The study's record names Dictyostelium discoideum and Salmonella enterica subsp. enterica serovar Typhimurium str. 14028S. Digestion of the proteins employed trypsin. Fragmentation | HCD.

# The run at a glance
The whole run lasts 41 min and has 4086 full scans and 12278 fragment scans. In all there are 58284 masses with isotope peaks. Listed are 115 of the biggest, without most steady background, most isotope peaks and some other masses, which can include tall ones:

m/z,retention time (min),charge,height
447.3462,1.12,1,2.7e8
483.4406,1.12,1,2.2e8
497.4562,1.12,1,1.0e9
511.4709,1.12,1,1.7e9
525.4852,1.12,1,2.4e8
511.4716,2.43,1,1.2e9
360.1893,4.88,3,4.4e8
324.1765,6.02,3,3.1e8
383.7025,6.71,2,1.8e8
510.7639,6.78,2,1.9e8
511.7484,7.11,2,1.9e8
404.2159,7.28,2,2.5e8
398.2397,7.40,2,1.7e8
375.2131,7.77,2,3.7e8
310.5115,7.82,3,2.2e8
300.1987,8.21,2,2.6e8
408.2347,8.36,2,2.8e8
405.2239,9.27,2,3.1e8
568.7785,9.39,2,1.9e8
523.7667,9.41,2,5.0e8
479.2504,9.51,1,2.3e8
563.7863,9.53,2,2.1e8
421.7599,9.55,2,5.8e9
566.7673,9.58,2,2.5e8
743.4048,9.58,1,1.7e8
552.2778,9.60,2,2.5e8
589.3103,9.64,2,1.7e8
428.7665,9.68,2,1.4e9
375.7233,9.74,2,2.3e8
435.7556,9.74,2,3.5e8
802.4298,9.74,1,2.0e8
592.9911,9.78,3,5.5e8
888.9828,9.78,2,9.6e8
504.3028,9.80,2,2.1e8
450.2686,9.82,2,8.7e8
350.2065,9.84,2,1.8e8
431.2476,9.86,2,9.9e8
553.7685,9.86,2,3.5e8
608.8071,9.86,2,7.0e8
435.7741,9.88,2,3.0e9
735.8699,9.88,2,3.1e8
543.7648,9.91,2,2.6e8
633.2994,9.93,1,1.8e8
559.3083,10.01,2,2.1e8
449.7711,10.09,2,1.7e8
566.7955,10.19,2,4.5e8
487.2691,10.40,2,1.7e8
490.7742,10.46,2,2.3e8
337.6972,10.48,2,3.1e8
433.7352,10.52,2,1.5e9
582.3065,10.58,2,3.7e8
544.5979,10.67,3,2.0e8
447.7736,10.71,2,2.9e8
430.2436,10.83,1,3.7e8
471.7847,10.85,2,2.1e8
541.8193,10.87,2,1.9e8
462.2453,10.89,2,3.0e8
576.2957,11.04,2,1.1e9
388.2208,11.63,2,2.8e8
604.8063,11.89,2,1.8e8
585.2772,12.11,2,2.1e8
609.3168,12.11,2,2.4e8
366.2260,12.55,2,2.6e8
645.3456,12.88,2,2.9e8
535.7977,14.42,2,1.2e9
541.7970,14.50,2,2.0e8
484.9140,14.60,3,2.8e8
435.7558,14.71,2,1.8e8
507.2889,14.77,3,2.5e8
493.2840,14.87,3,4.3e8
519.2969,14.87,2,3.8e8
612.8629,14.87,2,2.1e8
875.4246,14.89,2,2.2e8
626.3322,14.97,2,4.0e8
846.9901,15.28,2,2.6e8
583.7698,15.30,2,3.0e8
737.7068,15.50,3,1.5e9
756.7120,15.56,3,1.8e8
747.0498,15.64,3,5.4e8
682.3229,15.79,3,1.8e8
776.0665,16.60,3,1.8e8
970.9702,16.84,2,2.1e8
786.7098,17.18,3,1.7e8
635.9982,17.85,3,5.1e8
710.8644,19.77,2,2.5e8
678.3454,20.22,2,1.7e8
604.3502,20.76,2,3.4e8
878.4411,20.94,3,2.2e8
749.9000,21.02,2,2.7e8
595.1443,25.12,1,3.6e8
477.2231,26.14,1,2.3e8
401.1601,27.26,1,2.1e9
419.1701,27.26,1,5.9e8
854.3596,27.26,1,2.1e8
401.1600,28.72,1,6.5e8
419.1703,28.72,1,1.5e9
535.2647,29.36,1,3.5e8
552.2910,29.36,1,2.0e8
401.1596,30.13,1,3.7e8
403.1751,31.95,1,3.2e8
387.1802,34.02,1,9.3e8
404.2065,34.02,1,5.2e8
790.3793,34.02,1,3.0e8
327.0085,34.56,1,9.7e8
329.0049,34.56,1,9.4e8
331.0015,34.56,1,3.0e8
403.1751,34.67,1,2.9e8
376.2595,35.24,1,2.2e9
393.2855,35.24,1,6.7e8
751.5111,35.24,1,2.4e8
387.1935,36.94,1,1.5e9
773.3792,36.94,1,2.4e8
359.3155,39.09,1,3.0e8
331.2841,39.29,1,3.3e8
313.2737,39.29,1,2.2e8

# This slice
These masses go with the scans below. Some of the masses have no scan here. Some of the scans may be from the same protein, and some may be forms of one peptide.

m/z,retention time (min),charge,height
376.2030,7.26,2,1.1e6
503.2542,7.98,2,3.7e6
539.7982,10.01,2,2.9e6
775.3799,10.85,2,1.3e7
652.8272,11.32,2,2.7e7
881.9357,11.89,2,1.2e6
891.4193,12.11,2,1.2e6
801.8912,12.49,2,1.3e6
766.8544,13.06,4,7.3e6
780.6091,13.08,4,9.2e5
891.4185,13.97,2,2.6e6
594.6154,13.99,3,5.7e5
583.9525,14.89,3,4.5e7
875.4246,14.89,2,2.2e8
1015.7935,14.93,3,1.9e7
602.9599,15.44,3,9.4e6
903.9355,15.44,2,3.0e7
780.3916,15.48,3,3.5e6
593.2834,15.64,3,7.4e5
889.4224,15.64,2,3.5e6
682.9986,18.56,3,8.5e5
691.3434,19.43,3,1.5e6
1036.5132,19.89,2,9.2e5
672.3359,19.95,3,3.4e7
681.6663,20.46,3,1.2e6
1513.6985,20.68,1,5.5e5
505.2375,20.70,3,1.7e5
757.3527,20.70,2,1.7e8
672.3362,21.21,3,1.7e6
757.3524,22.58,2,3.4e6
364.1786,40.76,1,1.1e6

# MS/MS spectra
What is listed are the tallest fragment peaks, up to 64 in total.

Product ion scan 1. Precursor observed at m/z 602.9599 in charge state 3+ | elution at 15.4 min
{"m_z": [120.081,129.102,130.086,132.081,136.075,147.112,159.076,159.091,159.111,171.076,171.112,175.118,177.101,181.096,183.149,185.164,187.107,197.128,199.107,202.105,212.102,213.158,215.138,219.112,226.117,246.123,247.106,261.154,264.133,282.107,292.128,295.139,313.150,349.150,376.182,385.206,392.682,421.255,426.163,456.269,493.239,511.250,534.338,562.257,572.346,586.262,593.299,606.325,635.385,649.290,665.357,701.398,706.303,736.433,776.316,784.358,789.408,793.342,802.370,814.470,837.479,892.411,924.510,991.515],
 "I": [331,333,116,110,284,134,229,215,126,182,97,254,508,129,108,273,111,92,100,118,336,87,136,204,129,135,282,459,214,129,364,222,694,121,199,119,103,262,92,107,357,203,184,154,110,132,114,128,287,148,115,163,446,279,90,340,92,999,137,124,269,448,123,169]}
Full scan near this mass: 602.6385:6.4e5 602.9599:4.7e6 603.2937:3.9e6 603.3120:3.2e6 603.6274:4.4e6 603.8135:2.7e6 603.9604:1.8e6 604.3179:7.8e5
Proposed peptide: [Carbamidomethyl]-FSPNTPTIVSGSWDNK, more likely than not, 70%
Assignments:
120.081 Imm-F
129.102 y1-18
130.086 y1-17
147.112 y1
159.091 Imm-W
159.111 int VS-28
171.112 int TP-28
177.101 a1
181.096 int TP-18
185.164 int IV-28
187.107 int VS
197.128 int TI-18
199.107 int TP
212.102 int PN
213.158 int IV
215.138 int TI
261.154 y2
264.133 a2
292.128 b2
295.139 int PNT-18
313.150 int PNT
376.182 y3
511.250 int PNTPT
562.257 y4
586.262 b5-18
593.299 y11-18^2
649.290 y5
776.316 y7-17
784.358 b7-18
793.342 y7
802.370 b7
892.411 y8

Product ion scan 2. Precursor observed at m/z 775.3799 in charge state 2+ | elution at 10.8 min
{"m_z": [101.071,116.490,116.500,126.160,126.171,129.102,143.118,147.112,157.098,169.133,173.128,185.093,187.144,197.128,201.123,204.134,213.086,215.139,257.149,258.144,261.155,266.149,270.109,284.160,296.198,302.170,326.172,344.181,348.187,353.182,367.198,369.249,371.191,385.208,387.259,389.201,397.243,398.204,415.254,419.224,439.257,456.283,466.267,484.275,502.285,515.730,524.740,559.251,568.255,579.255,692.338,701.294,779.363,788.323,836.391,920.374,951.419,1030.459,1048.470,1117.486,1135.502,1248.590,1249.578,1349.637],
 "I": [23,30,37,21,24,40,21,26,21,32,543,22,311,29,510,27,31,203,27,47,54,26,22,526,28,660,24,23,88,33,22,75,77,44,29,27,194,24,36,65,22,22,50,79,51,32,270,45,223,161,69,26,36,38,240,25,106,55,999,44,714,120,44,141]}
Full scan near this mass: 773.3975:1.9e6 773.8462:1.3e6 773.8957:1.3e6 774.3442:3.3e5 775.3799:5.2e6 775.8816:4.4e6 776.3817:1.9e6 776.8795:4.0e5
Proposed peptide: TVTISPDGSLC[Carbamidomethyl]ASGGK, almost certain, 99%
Assignments:
129.102 y1-18
147.112 y1
157.098 int SP-28
173.128 a2
185.093 int SP
187.144 int TI-28
197.128 int TI-18
201.123 b2
204.134 y2
213.086 int PD
215.139 int TI
258.144 int GSL
261.155 y3
270.109 int PDG
284.160 b3-18
302.170 b3
348.187 y4
387.259 a4
397.243 b4-18
415.254 b4
419.224 y5
484.275 b5-18
502.285 b5
515.730 y11-18^2
524.740 y11^2
559.251 y12-18^2
568.255 y12^2
579.255 y6
692.338 y7
779.363 y8
836.391 y9
951.419 y10
1030.459 y11-18
1048.470 y11
1117.486 y12-18
1135.502 y12
1248.590 y13
1349.637 y14

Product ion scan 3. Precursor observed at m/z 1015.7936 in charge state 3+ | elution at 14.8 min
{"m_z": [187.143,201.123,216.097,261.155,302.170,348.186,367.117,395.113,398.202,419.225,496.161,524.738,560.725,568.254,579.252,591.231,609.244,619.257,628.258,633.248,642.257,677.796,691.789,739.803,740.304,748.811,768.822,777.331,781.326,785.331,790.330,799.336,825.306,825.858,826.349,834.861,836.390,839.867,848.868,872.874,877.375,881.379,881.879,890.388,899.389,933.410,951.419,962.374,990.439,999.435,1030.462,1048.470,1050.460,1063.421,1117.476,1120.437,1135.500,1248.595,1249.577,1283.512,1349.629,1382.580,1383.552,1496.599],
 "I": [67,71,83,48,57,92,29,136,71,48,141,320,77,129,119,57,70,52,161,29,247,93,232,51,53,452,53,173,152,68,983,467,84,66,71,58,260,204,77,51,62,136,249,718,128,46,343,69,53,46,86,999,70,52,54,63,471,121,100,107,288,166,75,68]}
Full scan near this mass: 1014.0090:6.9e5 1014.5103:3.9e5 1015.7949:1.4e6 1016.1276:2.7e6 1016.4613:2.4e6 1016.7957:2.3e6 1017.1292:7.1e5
Against scan 2, the neutral mass is about 1495.61 Da heavier. Shared peaks include that scan's y9, y10, y11, y11^2, y12, y12^2, y13 and y14.
Proposed peptide: C[Carbamidomethyl]N[Ammonia-loss]HTLTDHTGYVNTVTISPDGSLC[Carbamidomethyl]ASGGK, more likely than not, 75%
Assignments:
201.123 int TV
216.097 int NT
261.155 y3
302.170 int TVT
348.186 y4
367.117 a3
395.113 b3
419.225 y5
496.161 b4
524.738 y11^2
560.725 b10^2
568.254 y12^2
579.252 y6
591.231 b5-18
609.244 b5
633.248 b11-18^2
642.257 b11^2
691.789 b12^2
739.803 b13-18^2
740.304 b13-17^2
748.811 b13^2
790.330 b14-18^2
799.336 b14^2
825.306 b7
836.390 y9
839.867 b15-18^2
848.868 b15^2
890.388 b16-18^2
899.389 b16^2
933.410 y10-18
951.419 y10
962.374 b8
990.439 b18-18^2
1030.462 y11-18
1048.470 y11
1063.421 b9
1117.476 y12-18
1120.437 b10
1135.500 y12
1248.595 y13
1283.512 b11
1349.629 y14
1382.580 b12
1496.599 b13

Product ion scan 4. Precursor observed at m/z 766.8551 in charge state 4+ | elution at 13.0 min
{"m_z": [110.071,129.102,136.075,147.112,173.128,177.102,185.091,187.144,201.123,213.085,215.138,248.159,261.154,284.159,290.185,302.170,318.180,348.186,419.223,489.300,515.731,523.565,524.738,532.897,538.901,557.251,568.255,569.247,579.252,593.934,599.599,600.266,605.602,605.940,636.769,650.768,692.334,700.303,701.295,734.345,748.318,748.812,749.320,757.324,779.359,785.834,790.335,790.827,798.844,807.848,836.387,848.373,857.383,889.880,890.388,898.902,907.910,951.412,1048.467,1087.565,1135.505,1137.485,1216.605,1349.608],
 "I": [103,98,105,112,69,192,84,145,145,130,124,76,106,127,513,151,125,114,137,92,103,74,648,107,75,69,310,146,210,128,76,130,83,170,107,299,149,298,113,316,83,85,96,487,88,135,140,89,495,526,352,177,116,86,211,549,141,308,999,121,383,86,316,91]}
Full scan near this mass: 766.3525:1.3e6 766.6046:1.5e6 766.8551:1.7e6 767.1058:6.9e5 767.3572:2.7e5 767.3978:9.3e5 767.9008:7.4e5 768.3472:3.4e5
Proposed peptide: C[Carbamidomethyl]NHTLTDHTGYVNTVTISPDGSLC[Carbamidomethyl]ASGGK via the M+2 peak, almost certain, 99%
Assignments:
110.071 Imm-H
129.102 y1-18
136.075 Imm-Y
147.112 y1
173.128 int TV-28
185.091 int SP
187.144 int TL-28
201.123 int TV
213.085 int PD
215.138 int TL
261.154 y3
284.159 int TVT-18
302.170 int TVT
348.186 y4
419.223 y5
515.731 y11-18^2
524.738 y11^2
538.901 b14^3
568.255 y12^2
579.252 y6
605.602 b16^3
605.940 b16^3 M+1
650.768 b11^2
692.334 y7
700.303 b12^2
748.318 b13-18^2
748.812 b13-17^2
749.320 b13-17^2 M+1
757.324 b13^2
798.844 b14-18^2
807.848 b14^2
836.387 y9
848.373 b15-18^2
857.383 b15^2
898.902 b16-18^2
907.910 b16^2
951.412 y10
1048.467 y11
1135.505 y12

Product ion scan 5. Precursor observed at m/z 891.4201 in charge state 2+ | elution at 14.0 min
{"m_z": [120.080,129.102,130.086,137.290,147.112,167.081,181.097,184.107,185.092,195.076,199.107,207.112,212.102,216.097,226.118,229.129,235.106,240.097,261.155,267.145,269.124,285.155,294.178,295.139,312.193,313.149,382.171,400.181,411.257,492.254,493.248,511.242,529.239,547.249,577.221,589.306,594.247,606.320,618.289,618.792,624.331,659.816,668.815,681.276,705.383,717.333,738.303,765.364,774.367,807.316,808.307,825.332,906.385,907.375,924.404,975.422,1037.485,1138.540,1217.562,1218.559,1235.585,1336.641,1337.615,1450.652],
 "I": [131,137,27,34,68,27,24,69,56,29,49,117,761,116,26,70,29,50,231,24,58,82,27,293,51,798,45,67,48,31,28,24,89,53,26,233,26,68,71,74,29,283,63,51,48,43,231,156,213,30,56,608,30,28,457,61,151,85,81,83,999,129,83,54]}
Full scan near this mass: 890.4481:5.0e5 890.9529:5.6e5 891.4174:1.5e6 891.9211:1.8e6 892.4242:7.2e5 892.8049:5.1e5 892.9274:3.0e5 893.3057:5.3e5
Proposed peptide: FSPNTPTIVSGSW[Dioxidation]DNK, highly likely, 90%
Assignments:
120.080 Imm-F
129.102 y1-18
130.086 y1-17
147.112 y1
167.081 int SP-18
181.097 int TP-18
184.107 int PN-28
185.092 int SP
199.107 int TP
207.112 a2
212.102 int PN
216.097 int NT
235.106 b2
261.155 y2
294.178 int PTI-18
295.139 int PNT-18
312.193 int PTI
313.149 int PNT
400.181 int SPNT
411.257 int PTIV
529.239 b5-18
547.249 b5
577.221 y4-17
594.247 y4
618.289 y11^2
618.792 y11^2 M+1
624.331 int PNTPTI
659.816 y12-18^2
668.815 y12^2
681.276 y5
717.333 y13-17^2
738.303 y6
765.364 y14-18^2
774.367 y14^2
807.316 y7-18
808.307 y7-17
825.332 y7
906.385 y8-18
907.375 y8-17
924.404 y8
1037.485 y9
1138.540 y10
1217.562 y11-18
1218.559 y11-17
1235.585 y11
1336.641 y12

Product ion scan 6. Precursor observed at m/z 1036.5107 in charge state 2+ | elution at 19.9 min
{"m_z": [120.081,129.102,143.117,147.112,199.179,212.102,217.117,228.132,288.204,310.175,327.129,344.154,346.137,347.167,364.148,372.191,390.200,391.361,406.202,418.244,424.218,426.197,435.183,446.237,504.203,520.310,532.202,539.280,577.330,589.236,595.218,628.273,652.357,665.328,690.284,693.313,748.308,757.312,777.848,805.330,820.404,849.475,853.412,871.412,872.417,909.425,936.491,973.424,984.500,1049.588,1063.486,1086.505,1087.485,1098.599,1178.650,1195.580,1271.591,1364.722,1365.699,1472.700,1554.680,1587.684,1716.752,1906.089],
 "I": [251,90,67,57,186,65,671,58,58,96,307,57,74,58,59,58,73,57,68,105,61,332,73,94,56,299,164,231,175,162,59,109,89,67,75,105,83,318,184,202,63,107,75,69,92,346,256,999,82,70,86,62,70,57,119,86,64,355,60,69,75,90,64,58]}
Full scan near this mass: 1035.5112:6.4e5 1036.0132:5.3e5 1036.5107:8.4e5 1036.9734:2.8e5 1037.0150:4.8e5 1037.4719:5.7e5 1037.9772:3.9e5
Proposed peptide: DTFAC[Carbamidomethyl]LWELSSGK[Carbamidomethyl]PLYK, more likely than not, 70%
Assignments:
120.081 Imm-F
129.102 y1-18
147.112 y1
310.175 y2
346.137 b3-18
364.148 b3
435.183 b4
520.310 y4
595.218 b5
690.284 b6-18
849.475 y7
936.491 y8
1049.588 y9
1178.650 y10
1364.722 y11

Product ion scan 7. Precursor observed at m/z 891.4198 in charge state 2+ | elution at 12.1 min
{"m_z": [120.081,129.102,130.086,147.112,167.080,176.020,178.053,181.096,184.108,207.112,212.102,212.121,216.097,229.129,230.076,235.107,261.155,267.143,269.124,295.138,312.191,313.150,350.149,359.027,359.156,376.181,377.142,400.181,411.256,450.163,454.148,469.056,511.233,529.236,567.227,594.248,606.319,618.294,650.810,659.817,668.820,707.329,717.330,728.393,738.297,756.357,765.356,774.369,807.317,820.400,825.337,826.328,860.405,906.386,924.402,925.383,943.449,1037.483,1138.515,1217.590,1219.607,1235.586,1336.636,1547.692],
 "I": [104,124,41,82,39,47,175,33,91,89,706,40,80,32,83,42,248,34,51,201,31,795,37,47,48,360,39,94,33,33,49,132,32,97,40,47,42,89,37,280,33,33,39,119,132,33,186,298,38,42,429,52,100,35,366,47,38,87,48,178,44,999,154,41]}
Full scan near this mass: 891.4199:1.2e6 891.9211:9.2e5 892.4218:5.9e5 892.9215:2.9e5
Same precursor as scan 5, but 2 min earlier. Shared peaks include that scan's y8, y9, y10, y11, y11^2, y12, y12^2 and y14^2.
Proposed peptide: FSPNTPTIVSGSW[Dioxidation]DNK, highly likely, 90%
Assignments:
120.081 Imm-F
129.102 y1-18
130.086 y1-17
147.112 y1
184.108 int PN-28
207.112 a2
212.102 int PN
216.097 int NT
230.076 int DN
235.107 b2
261.155 y2
295.138 int PNT-18
312.191 int PTI
313.150 int PNT
359.156 y3-17
376.181 y3
400.181 int SPNT
411.256 int PTIV
450.163 int SGSW[Dioxidation]
529.236 b5-18
594.248 y4
618.294 y11^2
659.817 y12-18^2
668.820 y12^2
717.330 y13-17^2
738.297 y6
765.356 y14-18^2
774.369 y14^2
807.317 y7-18
825.337 y7
906.386 y8-18
924.402 y8
1037.483 y9
1138.515 y10
1217.590 y11-18
1235.586 y11
1336.636 y12

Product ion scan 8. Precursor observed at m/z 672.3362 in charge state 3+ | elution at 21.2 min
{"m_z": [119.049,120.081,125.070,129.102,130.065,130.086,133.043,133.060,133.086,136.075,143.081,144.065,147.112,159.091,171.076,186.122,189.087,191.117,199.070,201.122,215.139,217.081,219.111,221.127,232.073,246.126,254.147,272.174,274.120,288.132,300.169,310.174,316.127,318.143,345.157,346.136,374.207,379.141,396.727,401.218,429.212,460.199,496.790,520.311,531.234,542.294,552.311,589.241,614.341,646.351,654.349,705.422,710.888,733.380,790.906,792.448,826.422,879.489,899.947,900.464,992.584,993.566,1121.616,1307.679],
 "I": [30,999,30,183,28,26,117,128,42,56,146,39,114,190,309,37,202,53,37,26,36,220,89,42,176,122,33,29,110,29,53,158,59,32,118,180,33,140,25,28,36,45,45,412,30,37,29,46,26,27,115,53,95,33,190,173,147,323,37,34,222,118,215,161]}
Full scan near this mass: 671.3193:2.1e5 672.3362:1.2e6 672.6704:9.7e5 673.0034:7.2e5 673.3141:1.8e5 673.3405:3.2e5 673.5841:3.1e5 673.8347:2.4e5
Proposed peptide: DTFAC[Carbamidomethyl]LWELSSGKPLYK, almost certain, 99%
Assignments:
120.081 Imm-F
129.102 y1-18
130.086 y1-17
133.043 Imm-C(cam)
136.075 Imm-Y
147.112 y1
159.091 Imm-W
186.122 int GK
189.087 a2
191.117 int FA-28
199.070 b2-18
201.122 int LS
217.081 b2
219.111 int FA
232.073 int AC[Carbamidomethyl]
246.126 int C[Carbamidomethyl]L-28
272.174 int LW-28
274.120 int C[Carbamidomethyl]L
288.132 int WE-28
300.169 int LW
310.174 y2
316.127 int WE
345.157 int AC[Carbamidomethyl]L
346.136 b3-18
374.207 int PLY
379.141 int FAC[Carbamidomethyl]
396.727 y7^2
429.212 int LWE
460.199 int C[Carbamidomethyl]LW
496.790 y9^2
520.311 y4
531.234 int AC[Carbamidomethyl]LW
542.294 int LWEL
552.311 y10-18^2
589.241 int C[Carbamidomethyl]LWE
654.349 y11^2
705.422 y6
710.888 y12^2
790.906 y13^2
792.448 y7
826.422 y14^2
879.489 y8
899.947 y15^2
992.584 y9
1121.616 y10
1307.679 y11

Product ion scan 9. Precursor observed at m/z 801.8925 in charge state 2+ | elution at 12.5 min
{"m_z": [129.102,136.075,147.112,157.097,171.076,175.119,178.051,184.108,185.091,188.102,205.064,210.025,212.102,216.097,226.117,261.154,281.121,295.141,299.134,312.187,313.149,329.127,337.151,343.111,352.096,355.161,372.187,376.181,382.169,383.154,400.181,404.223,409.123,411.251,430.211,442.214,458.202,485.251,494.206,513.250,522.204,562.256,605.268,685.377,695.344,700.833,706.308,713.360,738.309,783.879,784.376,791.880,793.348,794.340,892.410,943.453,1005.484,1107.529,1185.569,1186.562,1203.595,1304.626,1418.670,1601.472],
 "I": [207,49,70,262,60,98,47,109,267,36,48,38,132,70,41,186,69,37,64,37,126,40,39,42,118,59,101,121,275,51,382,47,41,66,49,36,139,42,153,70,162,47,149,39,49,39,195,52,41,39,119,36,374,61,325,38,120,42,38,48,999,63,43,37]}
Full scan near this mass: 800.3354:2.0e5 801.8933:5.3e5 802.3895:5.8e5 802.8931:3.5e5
Compared with scan 7, the neutral mass is about 179.05 Da lighter. Recurring here: scan 7's y1, y2 and y3.
Proposed peptide: SPNTPTIVSGSWDNK, almost certain, 99%
Assignments:
129.102 y1-18
147.112 y1
157.097 a2
184.108 int PN-28
185.091 b2
188.102 int NT-28
212.102 int PN
216.097 int NT
261.154 y2
281.121 b3-18
295.141 int PNT-18
299.134 b3
313.149 int PNT
372.187 a4
376.181 y3
382.169 b4-18
383.154 b4-17
400.181 b4
562.256 y4
700.833 y13-18^2
706.308 y6
793.348 y7
892.410 y8
1005.484 y9
1185.569 y11-18
1186.562 y11-17
1203.595 y11
1304.626 y12
1418.670 y13

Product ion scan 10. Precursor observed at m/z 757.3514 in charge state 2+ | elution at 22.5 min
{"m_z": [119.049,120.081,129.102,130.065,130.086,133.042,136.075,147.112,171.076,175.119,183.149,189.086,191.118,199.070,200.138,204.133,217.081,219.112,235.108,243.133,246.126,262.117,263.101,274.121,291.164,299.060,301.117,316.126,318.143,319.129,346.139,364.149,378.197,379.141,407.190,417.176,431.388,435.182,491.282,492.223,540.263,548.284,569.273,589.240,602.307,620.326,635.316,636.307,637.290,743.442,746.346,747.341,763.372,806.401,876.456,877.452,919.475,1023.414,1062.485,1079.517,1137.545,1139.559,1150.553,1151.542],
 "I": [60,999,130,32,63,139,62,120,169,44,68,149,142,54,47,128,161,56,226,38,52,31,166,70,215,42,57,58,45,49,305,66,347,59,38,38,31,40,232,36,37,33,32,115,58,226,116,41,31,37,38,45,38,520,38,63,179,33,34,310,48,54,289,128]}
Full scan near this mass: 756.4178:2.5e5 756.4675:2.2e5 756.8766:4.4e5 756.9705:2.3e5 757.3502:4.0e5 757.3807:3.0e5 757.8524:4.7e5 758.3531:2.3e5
Against scan 8, this peptide measures about 501.30 Da lighter. Shared peaks include scan 8's b2 and y1. Shifted by that mass, divided by the ion's charge: that scan's y8 to 378.197 (y4 here), y9 to 491.282 (y5 here), y10 to 620.326 (y6 here), y13^2 to 540.263 (y9^2 here).
Proposed peptide: DTFAC[Carbamidomethyl]LWELSSGK, almost certain, 99%
Assignments:
120.081 Imm-F
129.102 y1-18
130.086 y1-17
133.042 Imm-C(cam)
147.112 y1
189.086 a2
191.118 int FA-28
199.070 b2-18
204.133 y2
217.081 b2
219.112 int FA
243.133 int EL
246.126 int C[Carbamidomethyl]L-28
274.121 int C[Carbamidomethyl]L
291.164 y3
316.126 int WE
346.139 b3-18
364.149 b3
378.197 y4
379.141 int FAC[Carbamidomethyl]
407.190 a4
417.176 b4-18
435.182 b4
491.282 y5
492.223 int FAC[Carbamidomethyl]L
540.263 y9^2
589.240 int C[Carbamidomethyl]LWE
602.307 y6-18
620.326 y6
806.401 y7
919.475 y8
1023.414 b8
1062.485 y9-17
1079.517 y9
1150.553 y10

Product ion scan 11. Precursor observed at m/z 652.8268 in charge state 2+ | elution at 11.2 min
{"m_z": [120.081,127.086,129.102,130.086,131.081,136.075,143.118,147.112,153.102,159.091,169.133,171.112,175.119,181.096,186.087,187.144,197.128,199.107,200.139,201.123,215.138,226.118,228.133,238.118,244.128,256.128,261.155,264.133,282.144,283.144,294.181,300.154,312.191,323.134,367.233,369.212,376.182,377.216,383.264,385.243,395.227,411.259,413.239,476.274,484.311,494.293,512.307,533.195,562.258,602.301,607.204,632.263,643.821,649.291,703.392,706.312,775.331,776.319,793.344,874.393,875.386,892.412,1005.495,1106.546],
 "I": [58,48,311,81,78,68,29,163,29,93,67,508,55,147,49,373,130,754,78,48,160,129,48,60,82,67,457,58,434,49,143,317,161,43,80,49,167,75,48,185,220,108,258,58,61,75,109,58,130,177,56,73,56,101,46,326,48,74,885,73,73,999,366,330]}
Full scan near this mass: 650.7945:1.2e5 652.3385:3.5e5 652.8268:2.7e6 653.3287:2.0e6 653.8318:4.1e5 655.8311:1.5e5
Relative to scan 9, this peptide measures about 298.13 Da lighter. The peaks in common include scan 9's y1, y2, y3, y4, y6, y7, y8 and y9.
Proposed peptide: TPTIVSGSWDNK, almost certain, 99%
Assignments:
129.102 y1-18
130.086 y1-17
147.112 y1
159.091 Imm-W
171.112 a2
181.096 b2-18
187.144 int TI-28
197.128 int TI-18
199.107 b2
215.138 int TI
244.128 y2-17
261.155 y2
282.144 b3-18
294.181 int PTI-18
300.154 b3
312.191 int PTI
376.182 y3
385.243 a4
395.227 b4-18
411.259 int PTIV
413.239 b4
484.311 a5
494.293 b5-18
512.307 b5
562.258 y4
602.301 y11^2
632.263 y5-17
643.821 p-18^2
649.291 y5
706.312 y6
775.331 y7-18
776.319 y7-17
793.344 y7
875.386 y8-17
892.412 y8
1005.495 y9
1106.546 y10

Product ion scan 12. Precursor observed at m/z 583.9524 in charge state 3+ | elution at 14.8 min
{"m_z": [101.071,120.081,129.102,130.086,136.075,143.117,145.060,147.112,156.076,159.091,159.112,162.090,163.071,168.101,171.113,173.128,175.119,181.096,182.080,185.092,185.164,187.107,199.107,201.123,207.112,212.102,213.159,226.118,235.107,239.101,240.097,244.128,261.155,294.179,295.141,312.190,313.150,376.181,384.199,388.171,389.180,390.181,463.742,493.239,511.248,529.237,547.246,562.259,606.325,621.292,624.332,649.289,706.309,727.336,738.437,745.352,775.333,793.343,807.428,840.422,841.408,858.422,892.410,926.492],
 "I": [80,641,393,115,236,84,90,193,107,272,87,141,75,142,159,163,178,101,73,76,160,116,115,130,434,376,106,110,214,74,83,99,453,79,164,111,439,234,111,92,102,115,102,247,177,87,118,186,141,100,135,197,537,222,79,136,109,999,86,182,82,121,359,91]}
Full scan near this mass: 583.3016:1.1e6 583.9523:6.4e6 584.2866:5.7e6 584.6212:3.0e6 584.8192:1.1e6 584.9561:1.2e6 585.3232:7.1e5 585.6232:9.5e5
Compared with scan 7, this peptide measures about 31.99 Da lighter. The peaks in common include that scan's b2, y1, y2 and y3. Shifted by that mass: that scan's y4 to 562.259, y6 to 706.309, y7 to 793.343, y8 to 892.410.
Proposed peptide: FSPNTPTIVSGSWDNK, almost certain, 99%
Assignments:
120.081 Imm-F
129.102 y1-18
130.086 y1-17
145.060 int SG
147.112 y1
159.091 Imm-W
159.112 int VS-28
171.113 int TP-28
181.096 int TP-18
185.092 int SP
185.164 int IV-28
187.107 int VS
199.107 int TP
207.112 a2
212.102 int PN
213.159 int IV
235.107 b2
244.128 y2-17
261.155 y2
294.179 int PTI-18
295.141 int PNT-18
312.190 int PTI
313.150 int PNT
376.181 y3
388.171 y7-18^2
511.248 int PNTPT
529.237 b5-18
547.246 b5
562.259 y4
624.332 int PNTPTI
649.289 y5
706.309 y6
727.336 b7-18
745.352 b7
775.333 y7-18
793.343 y7
840.422 b8-18
841.408 b8-17
858.422 b8
892.410 y8

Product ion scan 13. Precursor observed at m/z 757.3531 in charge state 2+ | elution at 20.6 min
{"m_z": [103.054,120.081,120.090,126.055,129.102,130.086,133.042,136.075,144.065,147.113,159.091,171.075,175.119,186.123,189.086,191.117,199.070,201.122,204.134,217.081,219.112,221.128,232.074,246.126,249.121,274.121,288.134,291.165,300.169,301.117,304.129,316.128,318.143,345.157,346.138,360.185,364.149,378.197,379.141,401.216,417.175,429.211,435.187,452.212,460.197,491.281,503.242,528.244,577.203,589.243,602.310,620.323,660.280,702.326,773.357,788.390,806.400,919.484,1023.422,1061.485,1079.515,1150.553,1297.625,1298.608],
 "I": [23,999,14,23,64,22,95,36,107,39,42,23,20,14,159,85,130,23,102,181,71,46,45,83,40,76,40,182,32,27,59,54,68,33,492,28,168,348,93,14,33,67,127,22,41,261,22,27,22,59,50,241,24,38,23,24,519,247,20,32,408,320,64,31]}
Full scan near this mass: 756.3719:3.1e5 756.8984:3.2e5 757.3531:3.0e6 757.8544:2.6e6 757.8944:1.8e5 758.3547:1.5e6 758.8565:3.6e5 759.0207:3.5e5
The same precursor as scan 10, but 2 min earlier. Shared peaks include that scan's y3, y4, y5, y6, y7, y8, y9 and y10.
Proposed peptide: DTFAC[Carbamidomethyl]LWELSSGK, almost certain, 99%
Assignments:
120.081 Imm-F
129.102 y1-18
130.086 y1-17
133.042 Imm-C(cam)
147.113 y1
159.091 Imm-W
186.123 y2-18
189.086 a2
191.117 int FA-28
199.070 b2-18
201.122 int LS
204.134 y2
217.081 b2
219.112 int FA
221.128 int TF-28
232.074 int AC[Carbamidomethyl]
246.126 int C[Carbamidomethyl]L-28
249.121 int TF
274.121 int C[Carbamidomethyl]L
288.134 int WE-28
291.165 y3
300.169 int LW
316.128 int WE
345.157 int AC[Carbamidomethyl]L
346.138 b3-18
360.185 y4-18
364.149 b3
378.197 y4
379.141 int FAC[Carbamidomethyl]
417.175 b4-18
429.211 int LWE
435.187 b4
460.197 int C[Carbamidomethyl]LW
491.281 y5
577.203 b5-18
589.243 int C[Carbamidomethyl]LWE
602.310 y6-18
620.323 y6
788.390 y7-18
806.400 y7
919.484 y8
1023.422 b8
1079.515 y9
1150.553 y10
1297.625 y11

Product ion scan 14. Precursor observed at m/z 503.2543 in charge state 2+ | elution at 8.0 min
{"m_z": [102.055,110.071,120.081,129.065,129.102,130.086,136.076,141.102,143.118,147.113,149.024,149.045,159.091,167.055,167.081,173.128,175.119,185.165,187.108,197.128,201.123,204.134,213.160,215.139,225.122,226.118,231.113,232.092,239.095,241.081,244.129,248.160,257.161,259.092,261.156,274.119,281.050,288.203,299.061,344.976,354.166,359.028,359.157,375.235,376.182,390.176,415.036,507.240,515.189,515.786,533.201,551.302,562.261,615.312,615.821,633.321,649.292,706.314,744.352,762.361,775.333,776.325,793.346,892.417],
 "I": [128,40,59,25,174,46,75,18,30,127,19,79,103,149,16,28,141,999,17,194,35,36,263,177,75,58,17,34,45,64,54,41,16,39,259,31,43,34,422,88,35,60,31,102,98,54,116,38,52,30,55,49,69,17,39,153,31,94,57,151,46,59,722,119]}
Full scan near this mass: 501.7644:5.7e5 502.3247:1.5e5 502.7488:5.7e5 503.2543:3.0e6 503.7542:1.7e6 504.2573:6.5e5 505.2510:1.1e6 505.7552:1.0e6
Compared with scan 11, this peptide measures about 299.15 Da lighter. The peaks in common include that scan's y1, y2, y3, y4, y5, y6, y7 and y8. Shifted by that mass: that scan's b5 to 213.160 (b2 here).
Proposed peptide: IVSGSWDNK, almost certain, 99%
Assignments:
129.102 y1-18
130.086 y1-17
147.113 y1
159.091 Imm-W
185.165 a2
187.108 int VS
213.160 b2
232.092 int SGS
244.129 y2-17
261.156 y2
274.119 int SW
359.157 y3-17
376.182 y3
562.261 y4
649.292 y5
706.314 y6
775.333 y7-18
776.325 y7-17
793.346 y7
892.417 y8

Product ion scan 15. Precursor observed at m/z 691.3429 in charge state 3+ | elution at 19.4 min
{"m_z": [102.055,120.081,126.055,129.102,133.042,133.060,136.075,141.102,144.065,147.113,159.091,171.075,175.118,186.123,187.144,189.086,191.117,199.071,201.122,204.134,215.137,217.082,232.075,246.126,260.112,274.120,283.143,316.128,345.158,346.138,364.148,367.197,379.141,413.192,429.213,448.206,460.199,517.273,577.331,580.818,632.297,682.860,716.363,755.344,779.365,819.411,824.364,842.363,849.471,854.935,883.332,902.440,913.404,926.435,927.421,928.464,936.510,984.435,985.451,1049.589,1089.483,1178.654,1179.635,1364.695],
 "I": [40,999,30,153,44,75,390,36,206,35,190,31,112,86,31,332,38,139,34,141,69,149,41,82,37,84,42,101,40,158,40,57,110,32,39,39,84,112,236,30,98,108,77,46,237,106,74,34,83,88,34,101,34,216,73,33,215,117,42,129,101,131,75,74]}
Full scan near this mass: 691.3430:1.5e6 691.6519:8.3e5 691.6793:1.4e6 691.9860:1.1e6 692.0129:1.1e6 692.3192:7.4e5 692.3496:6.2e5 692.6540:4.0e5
Proposed peptide: no peptide assigned

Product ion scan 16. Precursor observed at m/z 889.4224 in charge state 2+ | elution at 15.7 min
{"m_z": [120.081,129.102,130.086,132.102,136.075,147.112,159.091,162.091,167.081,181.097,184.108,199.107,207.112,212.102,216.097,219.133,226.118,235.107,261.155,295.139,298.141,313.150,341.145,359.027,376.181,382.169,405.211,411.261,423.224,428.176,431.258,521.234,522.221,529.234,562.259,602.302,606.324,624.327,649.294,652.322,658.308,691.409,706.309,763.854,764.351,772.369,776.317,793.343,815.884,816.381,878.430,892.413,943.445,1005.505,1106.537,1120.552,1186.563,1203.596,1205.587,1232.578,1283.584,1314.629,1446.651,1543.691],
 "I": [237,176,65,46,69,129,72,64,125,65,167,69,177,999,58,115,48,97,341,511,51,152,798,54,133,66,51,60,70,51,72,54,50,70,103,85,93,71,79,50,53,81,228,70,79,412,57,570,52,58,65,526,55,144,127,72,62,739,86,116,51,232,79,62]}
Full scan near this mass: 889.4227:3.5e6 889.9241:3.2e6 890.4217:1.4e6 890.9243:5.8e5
Relative to scan 12, the neutral mass is about 27.99 Da heavier. The peaks in common include that scan's y1, y2, y3, y4, y5, y6, y7 and y8.
Proposed peptide: FSPNT[Formyl]PTIVSGSWDNK, highly likely, 90%
Assignments:
120.081 Imm-F
129.102 y1-18
130.086 y1-17
147.112 y1
159.091 Imm-W
181.097 int PT-18
184.108 int PN-28
199.107 int PT
207.112 a2
212.102 int PN
235.107 b2
261.155 y2
341.145 int PNT[Formyl]
376.181 y3
411.261 int PTIV
428.176 int SPNT[Formyl]
562.259 y4
602.302 y11^2
649.294 y5
658.308 y12-17^2
706.309 y6
763.854 y14-17^2
764.351 y14-17^2 M+1
772.369 y14^2
776.317 y7-17
793.343 y7
815.884 y15^2
816.381 y15^2 M+1
892.413 y8
1005.505 y9
1106.537 y10
1186.563 y11-17
1203.596 y11
1314.629 y12-18

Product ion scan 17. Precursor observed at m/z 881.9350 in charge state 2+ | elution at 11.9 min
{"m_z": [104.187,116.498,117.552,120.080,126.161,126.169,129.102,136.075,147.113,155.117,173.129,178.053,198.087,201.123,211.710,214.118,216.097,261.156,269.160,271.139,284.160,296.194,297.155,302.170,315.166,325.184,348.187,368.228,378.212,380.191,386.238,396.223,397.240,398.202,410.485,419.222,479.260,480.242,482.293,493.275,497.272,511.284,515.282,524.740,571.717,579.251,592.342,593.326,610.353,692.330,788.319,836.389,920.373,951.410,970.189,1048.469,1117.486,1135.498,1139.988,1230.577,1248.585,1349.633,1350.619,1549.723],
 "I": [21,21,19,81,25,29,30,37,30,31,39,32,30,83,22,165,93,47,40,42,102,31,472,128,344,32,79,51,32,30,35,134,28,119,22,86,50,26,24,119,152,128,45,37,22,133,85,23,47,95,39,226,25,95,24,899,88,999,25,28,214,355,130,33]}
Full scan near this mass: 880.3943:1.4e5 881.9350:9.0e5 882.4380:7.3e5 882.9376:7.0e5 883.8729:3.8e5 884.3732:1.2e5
Against scan 2, the neutral mass is about 213.11 Da heavier. The peaks in common include scan 2's y7, y9, y10, y11, y11^2, y12, y13 and y14. Moved by the same mass: scan 2's b3 to 515.282 (b5 here).
Proposed peptide: VNTVTISPDGSLC[Carbamidomethyl]ASGGK, almost certain, 99%
Assignments:
129.102 y1-18
147.113 y1
173.129 int TV-28
198.087 int NT-18
201.123 int TV
214.118 b2
216.097 int NT
261.156 y3
284.160 int TVT-18
297.155 b3-18
302.170 int TVT
315.166 b3
348.187 y4
396.223 b4-18
419.222 y5
497.272 b5-18
515.282 b5
524.740 y11^2
579.251 y6
610.353 b6-18
692.330 y7
836.389 y9
951.410 y10
1048.469 y11
1117.486 y12-18
1135.498 y12
1230.577 y13-18
1248.585 y13
1349.633 y14

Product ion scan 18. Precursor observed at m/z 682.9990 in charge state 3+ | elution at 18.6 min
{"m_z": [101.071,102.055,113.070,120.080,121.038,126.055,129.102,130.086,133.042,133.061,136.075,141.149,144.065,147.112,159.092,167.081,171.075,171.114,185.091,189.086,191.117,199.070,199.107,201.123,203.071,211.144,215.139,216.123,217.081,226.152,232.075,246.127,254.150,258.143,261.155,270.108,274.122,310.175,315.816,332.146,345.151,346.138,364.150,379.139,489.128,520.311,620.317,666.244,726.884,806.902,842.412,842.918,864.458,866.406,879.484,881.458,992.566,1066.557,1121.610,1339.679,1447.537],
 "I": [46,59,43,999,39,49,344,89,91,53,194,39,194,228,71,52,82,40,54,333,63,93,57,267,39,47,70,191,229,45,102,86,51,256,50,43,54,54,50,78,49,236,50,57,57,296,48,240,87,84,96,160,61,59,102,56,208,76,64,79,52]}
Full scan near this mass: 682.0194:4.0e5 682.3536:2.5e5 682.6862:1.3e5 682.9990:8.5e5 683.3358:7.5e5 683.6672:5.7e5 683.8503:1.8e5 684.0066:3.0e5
Compared with scan 8, the neutral mass is about 31.99 Da heavier. Recurring here: scan 8's b2, y1, y2, y4, y8, y9 and y10. Moved by the same mass, divided by the ion's charge: that scan's y11 to 1339.679, y12^2 to 726.884, y13^2 to 806.902, y14^2 to 842.412.
Proposed peptide: DTFAC[Carbamidomethyl]LW[Dioxidation]ELSSGKPLYK, highly likely, 90%
Assignments:
102.055 Imm-E
120.080 Imm-F
129.102 y1-18
130.086 y1-17
133.042 Imm-C(cam)
136.075 Imm-Y
147.112 y1
159.092 Imm-W
189.086 a2
199.070 b2-18
201.123 int LS
211.144 int PL
217.081 b2
226.152 int KP
232.075 int AC[Carbamidomethyl]
246.127 int C[Carbamidomethyl]L-28
274.122 int C[Carbamidomethyl]L
310.175 y2
346.138 b3-18
364.150 b3
379.139 int FAC[Carbamidomethyl]
520.311 y4
726.884 y12^2
806.902 y13^2
842.412 y14^2
842.918 y14^2 M+1
879.484 y8
992.566 y9
1121.610 y10
1339.679 y11

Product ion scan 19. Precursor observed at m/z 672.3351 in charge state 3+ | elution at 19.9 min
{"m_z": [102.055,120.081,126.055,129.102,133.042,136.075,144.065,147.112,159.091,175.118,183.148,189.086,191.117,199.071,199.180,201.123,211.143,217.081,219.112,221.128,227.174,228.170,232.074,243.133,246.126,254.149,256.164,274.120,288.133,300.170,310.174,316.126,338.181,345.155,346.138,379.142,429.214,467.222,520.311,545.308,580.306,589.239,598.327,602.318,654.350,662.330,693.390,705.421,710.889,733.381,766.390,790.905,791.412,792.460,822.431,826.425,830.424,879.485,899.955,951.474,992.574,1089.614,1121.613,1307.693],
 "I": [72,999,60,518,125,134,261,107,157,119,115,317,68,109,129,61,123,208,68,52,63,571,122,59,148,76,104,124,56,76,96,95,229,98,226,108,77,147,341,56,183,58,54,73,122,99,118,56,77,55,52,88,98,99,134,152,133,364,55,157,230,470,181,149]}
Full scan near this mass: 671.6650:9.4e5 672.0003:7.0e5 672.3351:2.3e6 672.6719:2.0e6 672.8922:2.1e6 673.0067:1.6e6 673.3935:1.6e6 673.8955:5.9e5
The same precursor as scan 8. Recurring here: scan 8's y9, y10, y11, y11^2, y12^2, y13^2, y14^2 and y15^2.
Proposed peptide: DTFAC[Carbamidomethyl]LWELSSGKPLYK, almost certain, 99%
Assignments:
102.055 Imm-E
120.081 Imm-F
129.102 y1-18
133.042 Imm-C(cam)
136.075 Imm-Y
147.112 y1
159.091 Imm-W
183.148 int PL-28
189.086 a2
191.117 int FA-28
199.071 b2-18
201.123 int LS
211.143 int PL
217.081 b2
219.112 int FA
232.074 int AC[Carbamidomethyl]
243.133 int EL
246.126 int C[Carbamidomethyl]L-28
274.120 int C[Carbamidomethyl]L
288.133 int WE-28
300.170 int LW
310.174 y2
316.126 int WE
345.155 int AC[Carbamidomethyl]L
346.138 b3-18
379.142 int FAC[Carbamidomethyl]
429.214 int LWE
520.311 y4
589.239 int C[Carbamidomethyl]LWE
654.350 y11^2
705.421 y6
710.889 y12^2
790.905 y13^2
791.412 y13^2 M+1
792.460 y7
826.425 y14^2
879.485 y8
899.955 y15^2
992.574 y9
1121.613 y10
1307.693 y11

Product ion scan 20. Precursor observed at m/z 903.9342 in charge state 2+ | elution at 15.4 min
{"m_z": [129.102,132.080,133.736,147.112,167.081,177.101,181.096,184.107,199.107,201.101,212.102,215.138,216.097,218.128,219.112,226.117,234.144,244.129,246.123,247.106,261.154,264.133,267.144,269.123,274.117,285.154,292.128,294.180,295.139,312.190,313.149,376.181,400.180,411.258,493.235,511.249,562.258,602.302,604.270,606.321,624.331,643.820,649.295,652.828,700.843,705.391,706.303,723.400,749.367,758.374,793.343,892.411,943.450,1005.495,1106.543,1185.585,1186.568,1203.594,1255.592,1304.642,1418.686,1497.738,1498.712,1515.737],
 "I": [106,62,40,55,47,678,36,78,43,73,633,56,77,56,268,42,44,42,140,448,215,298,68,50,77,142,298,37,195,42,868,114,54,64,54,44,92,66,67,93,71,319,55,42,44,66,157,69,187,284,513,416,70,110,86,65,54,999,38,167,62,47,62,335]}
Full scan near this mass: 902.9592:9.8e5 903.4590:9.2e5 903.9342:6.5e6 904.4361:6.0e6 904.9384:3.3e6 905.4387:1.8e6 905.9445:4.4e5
Against scan 12, this peptide measures about 57.02 Da heavier. Recurring here: scan 12's y1, y2, y3, y4, y5, y7 and y8. Shifted by that mass: scan 12's b2 to 292.128, b5 to 604.270.
Proposed peptide: [Carbamidomethyl]-FSPNTPTIVSGSWDNK, more likely than not, 65%
Assignments:
129.102 y1-18
147.112 y1
177.101 a1
181.096 int TP-18
184.107 int PN-28
199.107 int TP
212.102 int PN
215.138 int TI
216.097 int NT
244.129 y2-17
261.154 y2
264.133 a2
274.117 b2-18
292.128 b2
294.180 int PTI-18
295.139 int PNT-18
312.190 int PTI
313.149 int PNT
376.181 y3
400.180 int SPNT
411.258 int PTIV
511.249 int PNTPT
562.258 y4
602.302 y11^2
604.270 b5
624.331 int PNTPTI
643.820 y12-18^2
649.295 y5
652.828 y12^2
700.843 y13-18^2
749.367 y14-18^2
758.374 y14^2
793.343 y7
892.411 y8
1005.495 y9
1106.543 y10
1185.585 y11-18
1186.568 y11-17
1203.594 y11
1304.642 y12
1418.686 y13
1497.738 y14-18
1498.712 y14-17
1515.737 y14

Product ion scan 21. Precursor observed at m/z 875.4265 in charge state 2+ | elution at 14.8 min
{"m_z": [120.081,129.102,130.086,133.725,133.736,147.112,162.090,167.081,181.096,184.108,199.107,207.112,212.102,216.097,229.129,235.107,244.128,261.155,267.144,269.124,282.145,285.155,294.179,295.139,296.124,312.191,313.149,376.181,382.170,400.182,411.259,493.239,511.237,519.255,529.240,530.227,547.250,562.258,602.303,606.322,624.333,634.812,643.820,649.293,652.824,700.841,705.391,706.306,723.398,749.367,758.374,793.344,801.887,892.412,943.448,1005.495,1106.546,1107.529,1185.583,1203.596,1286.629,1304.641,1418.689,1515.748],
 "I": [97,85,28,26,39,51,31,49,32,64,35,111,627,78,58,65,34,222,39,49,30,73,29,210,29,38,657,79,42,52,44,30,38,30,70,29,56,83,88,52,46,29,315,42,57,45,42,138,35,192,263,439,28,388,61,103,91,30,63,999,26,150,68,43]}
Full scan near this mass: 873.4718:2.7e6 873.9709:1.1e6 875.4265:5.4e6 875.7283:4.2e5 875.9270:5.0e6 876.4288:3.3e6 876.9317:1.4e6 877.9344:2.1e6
The same neutral mass as scan 12, in a different charge state and at about the same time. Recurring here: that scan's y1, y2, y3, y4, y5, y6, y7 and y8.
Proposed peptide: FSPNTPTIVSGSWDNK, almost certain, 99%
Assignments:
120.081 Imm-F
129.102 y1-18
130.086 y1-17
147.112 y1
181.096 int TP-18
184.108 int PN-28
199.107 int TP
207.112 a2
212.102 int PN
216.097 int NT
235.107 b2
244.128 y2-17
261.155 y2
294.179 int PTI-18
295.139 int PNT-18
312.191 int PTI
313.149 int PNT
376.181 y3
400.182 int SPNT
411.259 int PTIV
519.255 a5
529.240 b5-18
530.227 b5-17
547.250 b5
562.258 y4
602.303 y11^2
624.333 int PNTPTI
643.820 y12-18^2
649.293 y5
652.824 y12^2
700.841 y13-18^2
706.306 y6
749.367 y14-18^2
758.374 y14^2
793.344 y7
801.887 y15^2
892.412 y8
1005.495 y9
1106.546 y10
1185.583 y11-18
1203.596 y11
1286.629 y12-18
1304.641 y12
1418.689 y13
1515.748 y14

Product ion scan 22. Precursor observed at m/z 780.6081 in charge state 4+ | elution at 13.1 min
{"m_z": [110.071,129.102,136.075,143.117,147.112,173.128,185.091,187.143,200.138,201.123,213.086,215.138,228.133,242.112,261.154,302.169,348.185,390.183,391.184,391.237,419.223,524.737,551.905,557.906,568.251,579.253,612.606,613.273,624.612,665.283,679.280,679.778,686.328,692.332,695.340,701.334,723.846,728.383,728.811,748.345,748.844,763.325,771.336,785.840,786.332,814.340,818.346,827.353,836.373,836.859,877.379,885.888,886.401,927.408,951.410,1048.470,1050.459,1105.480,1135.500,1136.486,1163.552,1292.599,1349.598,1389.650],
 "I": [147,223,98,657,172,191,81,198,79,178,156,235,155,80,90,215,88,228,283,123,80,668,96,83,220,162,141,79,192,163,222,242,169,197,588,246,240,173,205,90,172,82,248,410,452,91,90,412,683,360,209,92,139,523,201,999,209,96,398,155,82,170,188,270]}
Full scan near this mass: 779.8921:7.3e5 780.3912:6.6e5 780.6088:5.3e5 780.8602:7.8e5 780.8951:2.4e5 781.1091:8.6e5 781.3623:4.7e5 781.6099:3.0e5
Proposed peptide: C[Carbamidomethyl]NH[Carbamidomethyl]TLTDHTGYVNTVTISPDGSLC[Carbamidomethyl]ASGGK, about even, 40%; alternatively C[Carbamidomethyl]NHTLTDH[Carbamidomethyl]TGYVNTVTISPDGSLC[Carbamidomethyl]ASGGK, less likely, 10%; alternatively C[Carbamidomethyl]NHTLTD[Carbamidomethyl]HTGYVNTVTISPDGSLC[Carbamidomethyl]ASGGK, less likely, 10%
Assignments, taking the likeliest candidate:
110.071 Imm-H
129.102 y1-18
136.075 Imm-Y
147.112 y1
173.128 int TV-28
185.091 int SP
187.143 int TL-28
201.123 int TV
213.086 int PD
215.138 int TL
261.154 y3
302.169 int TVT
348.185 y4
390.183 y8^2
419.223 y5
524.737 y11^2
557.906 b14^3
568.251 y12^2
579.253 y6
624.612 b16^3
665.283 b5-18
679.280 b11^2
679.778 b11^2 M+1
692.332 y7
728.811 b12^2
785.840 b13^2
827.353 b14-18^2
836.373 y9
877.379 b15-17^2
885.888 b15^2
927.408 b16-18^2
951.410 y10
1048.470 y11
1135.500 y12

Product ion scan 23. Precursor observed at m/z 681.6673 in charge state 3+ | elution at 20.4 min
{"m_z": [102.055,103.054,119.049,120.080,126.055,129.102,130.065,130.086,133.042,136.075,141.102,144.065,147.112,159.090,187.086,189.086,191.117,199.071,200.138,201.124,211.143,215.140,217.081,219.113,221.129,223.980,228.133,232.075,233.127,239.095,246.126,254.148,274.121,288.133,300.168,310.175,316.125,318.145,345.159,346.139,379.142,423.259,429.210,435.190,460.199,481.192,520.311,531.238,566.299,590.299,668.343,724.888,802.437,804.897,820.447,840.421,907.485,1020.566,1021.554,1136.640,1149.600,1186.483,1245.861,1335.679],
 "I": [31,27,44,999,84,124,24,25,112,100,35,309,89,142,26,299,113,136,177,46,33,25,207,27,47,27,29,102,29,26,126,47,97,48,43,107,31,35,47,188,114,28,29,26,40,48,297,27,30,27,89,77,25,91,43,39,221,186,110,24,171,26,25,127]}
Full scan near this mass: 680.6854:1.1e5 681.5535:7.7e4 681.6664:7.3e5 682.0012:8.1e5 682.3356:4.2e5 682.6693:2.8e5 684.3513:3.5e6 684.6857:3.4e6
Against scan 8, the neutral mass is about 27.99 Da heavier. The peaks in common include scan 8's b2, y1, y2 and y4. Shifted by that mass: scan 8's y7 to 820.447, y8 to 907.485, y9 to 1020.566, y10 to 1149.600, y11 to 1335.679.
Proposed peptide: DTFAC[Carbamidomethyl]LWELSS[Formyl]GKPLYK, highly likely, 85%
Assignments:
102.055 Imm-E
120.080 Imm-F
129.102 y1-18
130.086 y1-17
133.042 Imm-C(cam)
136.075 Imm-Y
147.112 y1
159.090 Imm-W
189.086 a2
191.117 int FA-28
199.071 b2-18
201.124 int LS
211.143 int PL
217.081 b2
219.113 int FA
232.075 int AC[Carbamidomethyl]
246.126 int C[Carbamidomethyl]L-28
274.121 int C[Carbamidomethyl]L
288.133 int WE-28
300.168 int LW
310.175 y2
316.125 int WE
345.159 int AC[Carbamidomethyl]L
346.139 b3-18
379.142 int FAC[Carbamidomethyl]
423.259 y3
429.210 int LWE
435.190 b4
460.199 int C[Carbamidomethyl]LW
520.311 y4
531.238 int AC[Carbamidomethyl]LW
566.299 y10-18^2
668.343 y11^2
724.888 y12^2
802.437 y7-18
804.897 y13^2
820.447 y7
840.421 y14^2
907.485 y8
1020.566 y9
1149.600 y10
1335.679 y11

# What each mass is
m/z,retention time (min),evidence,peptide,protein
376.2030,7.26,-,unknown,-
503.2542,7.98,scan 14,IVSGSWDNK,gpbB
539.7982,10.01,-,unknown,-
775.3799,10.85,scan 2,TVTISPDGSLC[Carbamidomethyl]ASGGK,gpbB
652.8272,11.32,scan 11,TPTIVSGSWDNK,gpbB
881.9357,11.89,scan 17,VNTVTISPDGSLC[Carbamidomethyl]ASGGK,gpbB
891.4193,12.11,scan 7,FSPNTPTIVSGSW[Dioxidation]DNK,gpbB
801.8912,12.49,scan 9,SPNTPTIVSGSWDNK,gpbB
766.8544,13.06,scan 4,C[Carbamidomethyl]NHTLTDHTGYVNTVTISPDGSLC[Carbamidomethyl]ASGGK via the M+2 peak,gpbB
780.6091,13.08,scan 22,C[Carbamidomethyl]NH[Carbamidomethyl]TLTDHTGYVNTVTISPDGSLC[Carbamidomethyl]ASGGK (only a guess),"gpbB, if the peptide is right"
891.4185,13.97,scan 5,FSPNTPTIVSGSW[Dioxidation]DNK,gpbB
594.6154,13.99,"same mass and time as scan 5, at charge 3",FSPNTPTIVSGSW[Dioxidation]DNK,gpbB
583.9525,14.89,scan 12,FSPNTPTIVSGSWDNK,gpbB
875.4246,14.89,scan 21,FSPNTPTIVSGSWDNK,gpbB
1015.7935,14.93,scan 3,C[Carbamidomethyl]N[Ammonia-loss]HTLTDHTGYVNTVTISPDGSLC[Carbamidomethyl]ASGGK (uncertain),"gpbB, if the peptide is right"
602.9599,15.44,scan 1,[Carbamidomethyl]-FSPNTPTIVSGSWDNK (uncertain),"gpbB, if the peptide is right"
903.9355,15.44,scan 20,[Carbamidomethyl]-FSPNTPTIVSGSWDNK (uncertain),"gpbB, if the peptide is right"
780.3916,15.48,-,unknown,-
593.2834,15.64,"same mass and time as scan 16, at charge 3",FSPNT[Formyl]PTIVSGSWDNK,gpbB
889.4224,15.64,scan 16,FSPNT[Formyl]PTIVSGSWDNK,gpbB
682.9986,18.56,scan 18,DTFAC[Carbamidomethyl]LW[Dioxidation]ELSSGKPLYK,gpbB
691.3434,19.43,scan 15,unknown,-
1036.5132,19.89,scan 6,DTFAC[Carbamidomethyl]LWELSSGK[Carbamidomethyl]PLYK (uncertain),"gpbB, if the peptide is right"
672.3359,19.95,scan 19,DTFAC[Carbamidomethyl]LWELSSGKPLYK,gpbB
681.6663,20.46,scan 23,DTFAC[Carbamidomethyl]LWELSS[Formyl]GKPLYK,gpbB
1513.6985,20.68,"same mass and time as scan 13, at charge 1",DTFAC[Carbamidomethyl]LWELSSGK,gpbB
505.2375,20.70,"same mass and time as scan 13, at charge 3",DTFAC[Carbamidomethyl]LWELSSGK,gpbB
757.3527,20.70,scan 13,DTFAC[Carbamidomethyl]LWELSSGK,gpbB
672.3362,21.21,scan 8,DTFAC[Carbamidomethyl]LWELSSGKPLYK,gpbB
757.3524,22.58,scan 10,DTFAC[Carbamidomethyl]LWELSSGK,gpbB
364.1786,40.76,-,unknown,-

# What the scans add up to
- Scans 2, 4, 5, 7, 8, 9, 10, 11, 12, 13, 14, 16, 17, 18, 19, 21 and 23: 9 peptides of Small ribosomal subunit protein RACK1 (gpbB, P46800). These scans cover residues 164-179 and 190-235 of its 329 residues. Scans 1, 3, 6, 20 and 22 may belong here too.